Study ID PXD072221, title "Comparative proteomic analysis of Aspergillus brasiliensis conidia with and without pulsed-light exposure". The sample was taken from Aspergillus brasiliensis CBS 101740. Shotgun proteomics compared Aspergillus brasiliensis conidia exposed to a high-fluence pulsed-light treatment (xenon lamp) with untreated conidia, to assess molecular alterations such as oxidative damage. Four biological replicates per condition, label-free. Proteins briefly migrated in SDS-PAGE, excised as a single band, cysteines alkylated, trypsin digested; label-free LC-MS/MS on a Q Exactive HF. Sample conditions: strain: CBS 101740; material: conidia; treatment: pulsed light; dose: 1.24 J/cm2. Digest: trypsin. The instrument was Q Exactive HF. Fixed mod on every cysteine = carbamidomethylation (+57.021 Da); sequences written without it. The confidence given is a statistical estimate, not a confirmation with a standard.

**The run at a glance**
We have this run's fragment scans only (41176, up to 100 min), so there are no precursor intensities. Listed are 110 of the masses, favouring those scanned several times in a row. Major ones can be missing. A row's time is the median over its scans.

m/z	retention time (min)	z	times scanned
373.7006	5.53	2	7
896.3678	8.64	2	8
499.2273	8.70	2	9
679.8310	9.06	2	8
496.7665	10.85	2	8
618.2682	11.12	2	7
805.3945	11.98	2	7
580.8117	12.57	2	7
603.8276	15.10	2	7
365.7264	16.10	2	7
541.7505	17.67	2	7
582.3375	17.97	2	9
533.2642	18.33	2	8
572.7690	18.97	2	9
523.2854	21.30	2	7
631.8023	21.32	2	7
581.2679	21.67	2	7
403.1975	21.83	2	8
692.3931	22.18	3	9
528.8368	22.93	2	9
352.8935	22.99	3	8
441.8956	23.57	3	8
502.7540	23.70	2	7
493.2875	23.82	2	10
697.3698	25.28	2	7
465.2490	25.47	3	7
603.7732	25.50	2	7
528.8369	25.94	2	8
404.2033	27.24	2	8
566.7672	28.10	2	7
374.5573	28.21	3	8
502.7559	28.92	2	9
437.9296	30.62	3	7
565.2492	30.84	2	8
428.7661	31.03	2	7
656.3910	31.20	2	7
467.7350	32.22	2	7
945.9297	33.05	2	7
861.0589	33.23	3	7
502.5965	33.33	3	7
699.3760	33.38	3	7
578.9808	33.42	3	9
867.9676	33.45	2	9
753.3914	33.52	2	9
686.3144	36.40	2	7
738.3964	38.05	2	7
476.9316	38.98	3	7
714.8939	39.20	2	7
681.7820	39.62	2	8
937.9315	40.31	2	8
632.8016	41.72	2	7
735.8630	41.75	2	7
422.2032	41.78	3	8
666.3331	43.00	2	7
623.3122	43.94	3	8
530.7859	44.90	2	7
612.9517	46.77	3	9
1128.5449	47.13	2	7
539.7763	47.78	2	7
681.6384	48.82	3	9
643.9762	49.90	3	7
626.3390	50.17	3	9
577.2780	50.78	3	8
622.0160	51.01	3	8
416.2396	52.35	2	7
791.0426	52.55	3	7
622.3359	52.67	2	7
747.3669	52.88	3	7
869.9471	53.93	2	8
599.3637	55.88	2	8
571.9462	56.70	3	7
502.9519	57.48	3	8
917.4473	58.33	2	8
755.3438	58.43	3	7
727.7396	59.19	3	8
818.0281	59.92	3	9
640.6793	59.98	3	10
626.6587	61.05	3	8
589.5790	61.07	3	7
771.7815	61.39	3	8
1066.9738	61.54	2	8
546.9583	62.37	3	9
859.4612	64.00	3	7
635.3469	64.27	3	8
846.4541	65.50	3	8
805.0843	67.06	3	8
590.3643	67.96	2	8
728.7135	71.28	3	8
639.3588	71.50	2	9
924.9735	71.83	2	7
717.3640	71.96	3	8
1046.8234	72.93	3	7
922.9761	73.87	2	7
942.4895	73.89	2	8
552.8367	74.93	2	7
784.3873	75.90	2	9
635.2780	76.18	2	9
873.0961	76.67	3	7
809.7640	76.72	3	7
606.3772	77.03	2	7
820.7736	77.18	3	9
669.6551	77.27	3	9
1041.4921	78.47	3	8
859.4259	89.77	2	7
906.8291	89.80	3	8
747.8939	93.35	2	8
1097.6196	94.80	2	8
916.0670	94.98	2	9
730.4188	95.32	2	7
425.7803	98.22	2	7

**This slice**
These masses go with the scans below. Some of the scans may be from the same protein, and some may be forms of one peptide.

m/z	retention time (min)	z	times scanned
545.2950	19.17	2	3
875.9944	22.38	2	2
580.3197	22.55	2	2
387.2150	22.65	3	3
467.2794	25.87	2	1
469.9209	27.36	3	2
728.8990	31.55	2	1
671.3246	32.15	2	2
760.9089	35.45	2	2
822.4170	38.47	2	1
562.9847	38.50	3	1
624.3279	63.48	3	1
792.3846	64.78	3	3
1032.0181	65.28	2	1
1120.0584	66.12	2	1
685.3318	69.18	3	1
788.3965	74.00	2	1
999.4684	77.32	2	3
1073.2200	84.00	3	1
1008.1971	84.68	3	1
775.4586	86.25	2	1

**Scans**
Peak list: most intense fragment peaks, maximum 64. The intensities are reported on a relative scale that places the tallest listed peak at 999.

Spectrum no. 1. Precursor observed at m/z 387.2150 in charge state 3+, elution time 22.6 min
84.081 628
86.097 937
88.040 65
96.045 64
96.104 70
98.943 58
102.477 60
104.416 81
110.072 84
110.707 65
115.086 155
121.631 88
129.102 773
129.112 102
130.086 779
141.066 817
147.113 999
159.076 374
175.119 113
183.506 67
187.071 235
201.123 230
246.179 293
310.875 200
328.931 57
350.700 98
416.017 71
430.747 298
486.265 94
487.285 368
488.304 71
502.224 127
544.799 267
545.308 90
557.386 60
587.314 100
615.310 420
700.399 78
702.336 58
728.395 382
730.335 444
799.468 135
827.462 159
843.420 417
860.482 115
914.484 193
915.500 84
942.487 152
Interpreted peaks: y1 147.11; y2 246.18; y4 488.30; y7 860.48; y7++ 430.75; y8++ 487.29; y9++ 544.80; b2 187.07; y1-H2O 129.10; y1-NH3 130.09; a2 159.08; internal-DITR 486.27; internal-TRDE 502.22; Imm-K-NH3 84.08; Imm-L/I 86.10; Imm-D 88.04; Imm-R 129.11
Ranking:
  ADITRDELVK (0.99)
Protein: Stress response protein ish1 (ASPBRDRAFT_125142, A0A1L9UJN0)

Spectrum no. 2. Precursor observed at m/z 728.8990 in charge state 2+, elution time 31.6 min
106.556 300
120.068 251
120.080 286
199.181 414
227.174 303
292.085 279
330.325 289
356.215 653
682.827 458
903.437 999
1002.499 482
Interpreted peaks: y7 903.44; y8 1002.50; b2 227.17; b3 356.22; a2 199.18
Ranking:
  LLEVVPEHIHDR (0.90)
Protein: Fructose-1,6-bisphosphatase (ASPBRDRAFT_126596, A0A1L9UH61)

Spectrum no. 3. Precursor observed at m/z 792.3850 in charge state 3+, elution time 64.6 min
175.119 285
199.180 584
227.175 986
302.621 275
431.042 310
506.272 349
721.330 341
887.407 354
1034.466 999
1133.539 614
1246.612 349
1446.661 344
Interpreted peaks: y1 175.12; y4 506.27; y7 887.41; y8 1034.47; y9 1133.54; y10 1246.61; b2 227.18; a2 199.18
Ranking:
  ILVSEEEEEAIVFDEHPYAR (0.90)
Protein: Fructose-1,6-bisphosphatase (ASPBRDRAFT_126596, A0A1L9UH61)

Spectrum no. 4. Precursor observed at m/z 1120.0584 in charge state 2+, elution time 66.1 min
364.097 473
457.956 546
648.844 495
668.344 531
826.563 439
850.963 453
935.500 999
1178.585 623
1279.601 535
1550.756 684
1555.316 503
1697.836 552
Interpreted peaks: y6 668.34; y9 935.50; y11 1178.59; y15 1550.76
Ranking:
  IKGQDFAEATNEPGLAFAFGR (0.90)
Protein: saccharopepsin (ASPBRDRAFT_203769, A0A1L9UWL2)

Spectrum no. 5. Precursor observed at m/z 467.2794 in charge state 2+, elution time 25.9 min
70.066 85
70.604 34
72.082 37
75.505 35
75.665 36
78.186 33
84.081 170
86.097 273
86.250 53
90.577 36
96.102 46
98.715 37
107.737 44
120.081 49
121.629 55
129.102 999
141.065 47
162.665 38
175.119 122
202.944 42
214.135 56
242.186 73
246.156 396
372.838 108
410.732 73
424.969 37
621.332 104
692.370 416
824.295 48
Interpreted peaks: y1 175.12; y2 246.16; y5 621.33; y6 692.37; y7++ 410.73; b2 242.19; Imm-K-NH3 84.08; Imm-L/I 86.10; Imm-F 120.08
Ranking:
  LKAFLDAR (0.98)
Protein: Stress response protein ish1 (ASPBRDRAFT_125142, A0A1L9UJN0)

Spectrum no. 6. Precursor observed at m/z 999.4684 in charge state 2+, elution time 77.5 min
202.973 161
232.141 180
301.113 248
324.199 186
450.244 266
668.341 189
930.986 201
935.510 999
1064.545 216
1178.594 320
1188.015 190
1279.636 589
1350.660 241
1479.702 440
Against scan 4, this peptide measures about 241.18 Da lighter. Shared peaks include scan 4's y6, y9 and y11.
Interpreted peaks: y2 232.14; y4 450.24; y6 668.34; y9 935.51; y10 1064.55; y11 1178.59; y12 1279.64; y13 1350.66; y14 1479.70; b3 301.11
Ranking:
  GQDFAEATNEPGLAFAFGR (0.99)
Protein: saccharopepsin (ASPBRDRAFT_203769, A0A1L9UWL2)

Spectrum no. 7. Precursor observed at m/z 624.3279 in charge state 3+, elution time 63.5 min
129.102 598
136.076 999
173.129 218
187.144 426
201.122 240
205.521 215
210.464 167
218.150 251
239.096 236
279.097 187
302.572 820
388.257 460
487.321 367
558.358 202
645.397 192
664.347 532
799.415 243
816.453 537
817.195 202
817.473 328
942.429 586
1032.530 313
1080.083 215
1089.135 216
Interpreted peaks: y2 218.15; y4 388.26; y5 487.32; y6 558.36; y7 645.40; y9 816.45; b5 664.35; b7 942.43; y1-H2O 129.10; y2-NH3 201.12; internal-YD 279.10; Imm-Y 136.08
Ranking:
  KWYSVYDLGNSAVGLAK (0.99)
Protein: saccharopepsin (ASPBRDRAFT_203769, A0A1L9UWL2)

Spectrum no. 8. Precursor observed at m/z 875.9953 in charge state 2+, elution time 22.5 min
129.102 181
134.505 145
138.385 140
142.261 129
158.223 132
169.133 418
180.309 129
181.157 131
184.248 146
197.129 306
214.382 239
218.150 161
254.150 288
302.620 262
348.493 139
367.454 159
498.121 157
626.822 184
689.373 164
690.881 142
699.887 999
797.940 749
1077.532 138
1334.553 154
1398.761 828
Interpreted peaks: y2 218.15; y12 1398.76; y12++ 699.89; y14++ 797.94; b3 254.15; y12-H2O++ 690.88; a2 129.10; internal-VP-CO 169.13; internal-VP 197.13
Ranking:
  GVPVPQSNKRDELLAK (0.90)
Protein: Stress response protein ish1 (ASPBRDRAFT_125142, A0A1L9UJN0)

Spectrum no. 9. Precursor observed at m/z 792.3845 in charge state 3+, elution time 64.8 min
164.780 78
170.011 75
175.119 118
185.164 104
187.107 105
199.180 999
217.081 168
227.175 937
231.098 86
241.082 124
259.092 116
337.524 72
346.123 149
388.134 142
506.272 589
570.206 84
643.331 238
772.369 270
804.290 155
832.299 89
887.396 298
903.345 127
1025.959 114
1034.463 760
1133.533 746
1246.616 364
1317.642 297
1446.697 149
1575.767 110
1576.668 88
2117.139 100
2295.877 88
Same precursor as scan 3 and at about the same time. The peaks in common include scan 3's b2, y1, y4, y7, y8, y9 and y10.
Interpreted peaks: y1 175.12; y4 506.27; y5 643.33; y6 772.37; y7 887.40; y8 1034.46; y9 1133.53; y10 1246.62; y11 1317.64; y12 1446.70; b2 227.18; a2 199.18; internal-VS 187.11; internal-SE 217.08; internal-EE-CO 231.10; internal-EE-H2O 241.08; internal-EE 259.09; internal-SEE 346.12; internal-EEE 388.13
Ranking:
  ILVSEEEEEAIVFDEHPYAR (0.99)
Protein: Fructose-1,6-bisphosphatase (ASPBRDRAFT_126596, A0A1L9UH61)

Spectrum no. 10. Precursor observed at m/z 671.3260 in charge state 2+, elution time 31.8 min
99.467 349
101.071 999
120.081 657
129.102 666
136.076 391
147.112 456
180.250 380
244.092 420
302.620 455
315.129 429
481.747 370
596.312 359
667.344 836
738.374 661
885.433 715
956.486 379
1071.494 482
Interpreted peaks: y1 147.11; y5 596.31; y6 667.34; y7 738.37; y8 885.43; y9 956.49; y10 1071.49; y1-H2O 129.10; internal-QD 244.09; internal-AQD 315.13; Imm-Q 101.07; Imm-F 120.08; Imm-Y 136.08
Ranking:
  AAQDAFAAASYQK (0.99)
Protein: acetyl-CoA C-acyltransferase (ASPBRDRAFT_153816, A0A1L9UH23)

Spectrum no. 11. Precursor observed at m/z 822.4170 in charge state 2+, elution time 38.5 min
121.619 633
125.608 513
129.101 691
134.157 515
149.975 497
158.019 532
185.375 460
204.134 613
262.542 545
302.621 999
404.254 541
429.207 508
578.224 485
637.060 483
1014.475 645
Interpreted peaks: y2 204.13; y4 404.25; b10 1014.48; y1-H2O 129.10
Ranking:
  ADDGIRDGITPESLGK (0.60)
Protein: acetyl-CoA C-acyltransferase (ASPBRDRAFT_153816, A0A1L9UH23), if the peptide is right

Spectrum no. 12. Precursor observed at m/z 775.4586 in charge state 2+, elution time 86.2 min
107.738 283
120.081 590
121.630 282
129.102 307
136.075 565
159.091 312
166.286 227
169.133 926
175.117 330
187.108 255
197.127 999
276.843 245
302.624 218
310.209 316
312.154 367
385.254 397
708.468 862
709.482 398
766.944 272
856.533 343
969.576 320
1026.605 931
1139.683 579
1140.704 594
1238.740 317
Interpreted peaks: y1 175.12; y3 385.25; y6 708.47; y8 969.58; y9 1026.61; y10 1139.68; y11 1238.74; b3 312.15; a2 187.11; p-NH3++ 766.94; internal-VP-CO 169.13; internal-VP 197.13; internal-PVI 310.21; Imm-F 120.08
Ranking:
  DVPVIGNFPILPLR (0.99)
Protein: Actin-related protein 2/3 complex subunit 3 (ASPBRDRAFT_196255, A0A1L9UKH4)

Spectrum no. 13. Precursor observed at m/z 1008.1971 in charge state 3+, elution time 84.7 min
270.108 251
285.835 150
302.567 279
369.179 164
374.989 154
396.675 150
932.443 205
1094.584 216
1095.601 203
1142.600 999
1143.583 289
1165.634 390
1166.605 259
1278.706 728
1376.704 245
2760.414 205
Interpreted peaks: y8 932.44; y10 1142.60; y12 1376.70; b10 1094.58; b11 1165.63; b12 1278.71; internal-PGD 270.11
Ranking:
  ALINVALDHFAIPGDVSFPLNQAFEAPR (0.60)
Protein: Actin-related protein 2/3 complex subunit 3 (ASPBRDRAFT_196255, A0A1L9UKH4), if the peptide is right

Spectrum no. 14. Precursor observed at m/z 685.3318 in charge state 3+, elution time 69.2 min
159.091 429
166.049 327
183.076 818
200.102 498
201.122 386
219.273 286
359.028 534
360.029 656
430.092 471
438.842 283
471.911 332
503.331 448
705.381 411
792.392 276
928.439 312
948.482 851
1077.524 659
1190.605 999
Interpreted peaks: y4 503.33; y6 705.38; y8 948.48; y9 1077.52; y10 1190.61; b2 200.10; b2-NH3 183.08; internal-TV 201.12; Imm-W 159.09
Ranking:
  AQDSFDTVIEGWSDSRLK (0.90)
Protein: Stress response protein ish1 (ASPBRDRAFT_125142, A0A1L9UJN0)

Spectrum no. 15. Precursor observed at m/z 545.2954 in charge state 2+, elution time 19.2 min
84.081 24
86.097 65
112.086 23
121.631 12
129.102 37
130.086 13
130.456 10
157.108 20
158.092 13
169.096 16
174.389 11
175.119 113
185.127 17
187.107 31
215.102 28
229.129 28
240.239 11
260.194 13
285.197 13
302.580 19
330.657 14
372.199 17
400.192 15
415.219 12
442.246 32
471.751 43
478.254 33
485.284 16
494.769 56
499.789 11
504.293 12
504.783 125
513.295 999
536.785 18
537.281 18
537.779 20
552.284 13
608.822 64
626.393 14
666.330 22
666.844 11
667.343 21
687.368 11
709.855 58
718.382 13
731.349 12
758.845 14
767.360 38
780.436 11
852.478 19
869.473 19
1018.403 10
Interpreted peaks: y1 175.12; b3 400.19; b5++ 330.66; b6 731.35; y1-H2O 157.11; y1-NH3 158.09; y2-NH3 229.13; b7-CH4SO 780.44; a3 372.20; p-CH4SO++ 513.30; p-NH3++ 536.79; Imm-L/I 86.10; Imm-R-NH3 112.09
Ranking:
  RNELM(ox)ALAR (0.90)
Protein: Stress response protein ish1 (ASPBRDRAFT_125142, A0A1L9UJN0)

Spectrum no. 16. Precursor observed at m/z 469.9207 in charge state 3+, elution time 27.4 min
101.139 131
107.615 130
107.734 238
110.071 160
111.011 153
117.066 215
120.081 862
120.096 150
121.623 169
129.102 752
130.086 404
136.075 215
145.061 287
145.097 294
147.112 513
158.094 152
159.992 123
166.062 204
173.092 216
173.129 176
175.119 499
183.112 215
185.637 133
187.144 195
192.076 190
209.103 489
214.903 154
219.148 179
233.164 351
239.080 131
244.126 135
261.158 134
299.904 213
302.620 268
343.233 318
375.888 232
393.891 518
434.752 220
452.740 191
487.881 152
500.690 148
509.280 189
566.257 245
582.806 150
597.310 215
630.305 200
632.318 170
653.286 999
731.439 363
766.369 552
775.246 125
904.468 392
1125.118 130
Interpreted peaks: y1 147.11; y5 632.32; y8 904.47; y8++ 452.74; y9++ 509.28; y10++ 582.81; b2 145.06; b3 244.13; y1-H2O 129.10; y1-NH3 130.09; a2 117.07; Imm-F 120.08
Ranking:
  SGVFLGSKDEIQK (0.99)
Protein: Fructose-1,6-bisphosphatase (ASPBRDRAFT_126596, A0A1L9UH61)

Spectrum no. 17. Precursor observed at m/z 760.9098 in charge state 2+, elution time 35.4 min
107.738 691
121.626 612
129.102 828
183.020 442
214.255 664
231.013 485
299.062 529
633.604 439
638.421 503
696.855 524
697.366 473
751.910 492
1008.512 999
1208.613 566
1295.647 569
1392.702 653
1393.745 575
Interpreted peaks: y12 1208.61; y13 1295.65; y14 1392.70; y14++ 696.86; y1-H2O 129.10; p-H2O++ 751.91
Ranking:
  KPSGPAYVLGVGM(ox)TK (0.40)
Protein: propanoyl-CoA C-acyltransferase (ASPBRDRAFT_31128, A0A1L9UIC1), if the peptide is right

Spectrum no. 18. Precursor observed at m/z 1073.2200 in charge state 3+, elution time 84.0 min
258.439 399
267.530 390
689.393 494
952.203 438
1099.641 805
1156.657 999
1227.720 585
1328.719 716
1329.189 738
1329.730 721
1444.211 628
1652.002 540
Interpreted peaks: y6 689.39; y10 1099.64; y11 1156.66; y12 1227.72; y24++ 1328.72
Ranking:
  SELTEYEVSLVEEHELTAGPLSLLQTATR as its M+2 isotope (0.60)
Protein: Small nuclear ribonucleoprotein Sm D2 (ASPBRDRAFT_50250, A0A1L9V064), if the peptide is right

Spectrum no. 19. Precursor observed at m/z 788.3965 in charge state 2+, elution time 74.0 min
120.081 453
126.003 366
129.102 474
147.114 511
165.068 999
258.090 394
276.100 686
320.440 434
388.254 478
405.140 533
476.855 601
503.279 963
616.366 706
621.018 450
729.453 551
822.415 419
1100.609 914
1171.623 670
Interpreted peaks: y1 147.11; y3 388.25; y4 503.28; y5 616.37; y6 729.45; y9 1100.61; b2 276.10; b3 405.14; y1-H2O 129.10; b2-H2O 258.09
Ranking:
  M(ox)QEAGQWLLDQLK (0.99)
Protein: Stress response protein ish1 (ASPBRDRAFT_125142, A0A1L9UJN0)

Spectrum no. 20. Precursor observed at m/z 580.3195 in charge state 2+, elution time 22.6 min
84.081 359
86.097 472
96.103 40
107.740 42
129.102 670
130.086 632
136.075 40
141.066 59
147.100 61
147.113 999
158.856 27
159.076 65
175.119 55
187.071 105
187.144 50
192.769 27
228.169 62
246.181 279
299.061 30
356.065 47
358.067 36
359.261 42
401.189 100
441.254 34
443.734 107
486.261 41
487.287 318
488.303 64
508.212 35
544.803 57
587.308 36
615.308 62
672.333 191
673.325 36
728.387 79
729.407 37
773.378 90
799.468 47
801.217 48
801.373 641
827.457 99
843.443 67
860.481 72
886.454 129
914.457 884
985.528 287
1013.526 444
Same neutral mass as scan 1, in a different charge state and at about the same time. Recurring here: scan 1's b2, y1, y2, y4, y7, y8++ and y9++.
Interpreted peaks: y1 147.11; y2 246.18; y3 359.26; y4 488.30; y7 860.48; y8++ 487.29; y9++ 544.80; b2 187.07; b6 672.33; b7 801.37; b7++ 401.19; b8 914.46; b9 1013.53; y1-H2O 129.10; y1-NH3 130.09; y2-H2O 228.17; a2 159.08; a7 773.38; a9 985.53; Imm-K-NH3 84.08; Imm-L/I 86.10
Ranking:
  ADITRDELVK (0.99)
Protein: Stress response protein ish1 (ASPBRDRAFT_125142, A0A1L9UJN0)

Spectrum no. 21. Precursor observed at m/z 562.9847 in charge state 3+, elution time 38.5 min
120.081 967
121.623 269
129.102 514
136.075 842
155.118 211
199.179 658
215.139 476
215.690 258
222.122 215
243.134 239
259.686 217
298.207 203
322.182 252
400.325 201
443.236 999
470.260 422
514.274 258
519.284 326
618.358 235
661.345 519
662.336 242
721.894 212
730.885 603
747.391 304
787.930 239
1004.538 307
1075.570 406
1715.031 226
Interpreted peaks: y5 519.28; y6 618.36; y7 747.39; y9 1004.54; y10 1075.57; y14++ 730.89; y14-H2O++ 721.89; a2 199.18
Ranking:
  LLTGNLAEKEVATATR (0.90)
Protein: valine--tRNA ligase (ASPBRDRAFT_65403, A0A1L9UJ30)

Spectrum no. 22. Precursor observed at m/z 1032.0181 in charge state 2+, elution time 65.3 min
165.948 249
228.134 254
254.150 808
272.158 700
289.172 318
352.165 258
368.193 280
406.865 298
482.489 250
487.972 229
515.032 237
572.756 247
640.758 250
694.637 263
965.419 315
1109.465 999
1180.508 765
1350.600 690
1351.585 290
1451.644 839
Interpreted peaks: y9 965.42; y11 1109.47; y12 1180.51; y14 1350.60; y15 1451.64; b3 272.16; b3-H2O 254.15; internal-IN 228.13
Ranking:
  ASLINLTGLAGSSNTTGDDQK (0.90)
Protein: Fructose-1,6-bisphosphatase (ASPBRDRAFT_126596, A0A1L9UH61)

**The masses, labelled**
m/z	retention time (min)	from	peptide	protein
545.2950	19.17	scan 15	RNELM(ox)ALAR	Stress response protein ish1 (A0A1L9UJN0)
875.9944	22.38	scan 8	GVPVPQSNKRDELLAK	Stress response protein ish1 (A0A1L9UJN0)
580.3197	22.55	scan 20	ADITRDELVK	Stress response protein ish1 (A0A1L9UJN0)
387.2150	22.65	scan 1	ADITRDELVK	Stress response protein ish1 (A0A1L9UJN0)
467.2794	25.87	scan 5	LKAFLDAR	Stress response protein ish1 (A0A1L9UJN0)
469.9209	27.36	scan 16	SGVFLGSKDEIQK	Fructose-1,6-bisphosphatase (A0A1L9UH61)
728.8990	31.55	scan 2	LLEVVPEHIHDR	Fructose-1,6-bisphosphatase (A0A1L9UH61)
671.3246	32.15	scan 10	AAQDAFAAASYQK	acetyl-CoA C-acyltransferase (A0A1L9UH23)
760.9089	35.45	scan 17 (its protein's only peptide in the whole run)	KPSGPAYVLGVGM(ox)TK (only a guess)	propanoyl-CoA C-acyltransferase (A0A1L9UIC1), if the peptide is right (rests on one peptide)
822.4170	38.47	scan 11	ADDGIRDGITPESLGK (uncertain)	acetyl-CoA C-acyltransferase (A0A1L9UH23), if the peptide is right
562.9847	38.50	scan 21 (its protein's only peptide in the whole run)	LLTGNLAEKEVATATR	valine--tRNA ligase (A0A1L9UJ30) (rests on one peptide)
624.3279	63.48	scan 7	KWYSVYDLGNSAVGLAK	saccharopepsin (A0A1L9UWL2)
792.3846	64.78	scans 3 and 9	ILVSEEEEEAIVFDEHPYAR	Fructose-1,6-bisphosphatase (A0A1L9UH61)
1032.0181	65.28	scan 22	ASLINLTGLAGSSNTTGDDQK	Fructose-1,6-bisphosphatase (A0A1L9UH61)
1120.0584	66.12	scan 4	IKGQDFAEATNEPGLAFAFGR	saccharopepsin (A0A1L9UWL2)
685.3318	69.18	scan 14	AQDSFDTVIEGWSDSRLK	Stress response protein ish1 (A0A1L9UJN0)
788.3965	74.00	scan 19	M(ox)QEAGQWLLDQLK	Stress response protein ish1 (A0A1L9UJN0)
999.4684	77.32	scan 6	GQDFAEATNEPGLAFAFGR	saccharopepsin (A0A1L9UWL2)
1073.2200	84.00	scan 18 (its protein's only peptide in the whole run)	SELTEYEVSLVEEHELTAGPLSLLQTATR as its M+2 isotope (uncertain)	Small nuclear ribonucleoprotein Sm D2 (A0A1L9V064), if the peptide is right (rests on one peptide)
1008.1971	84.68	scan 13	ALINVALDHFAIPGDVSFPLNQAFEAPR (uncertain)	Actin-related protein 2/3 complex subunit 3 (A0A1L9UKH4), if the peptide is right
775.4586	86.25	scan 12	DVPVIGNFPILPLR	Actin-related protein 2/3 complex subunit 3 (A0A1L9UKH4)

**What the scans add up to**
- Scans 1, 5, 8, 14, 15, 19 and 20: 6 peptides of Stress response protein ish1 (ASPBRDRAFT_125142, A0A1L9UJN0). These scans cover residues 239-247, 294-333, 373-382 and 472-484 of its 527 residues.
- Scans 2, 3, 9, 16 and 22: 4 peptides of Fructose-1,6-bisphosphatase (ASPBRDRAFT_126596, A0A1L9UH61). These scans cover residues 63-83, 105-124 and 321-345 of its 355 residues.
- Scans 4, 6 and 7: 3 peptides of saccharopepsin (ASPBRDRAFT_203769, A0A1L9UWL2). These scans cover residues 167-187 and 380-396 of its 398 residues.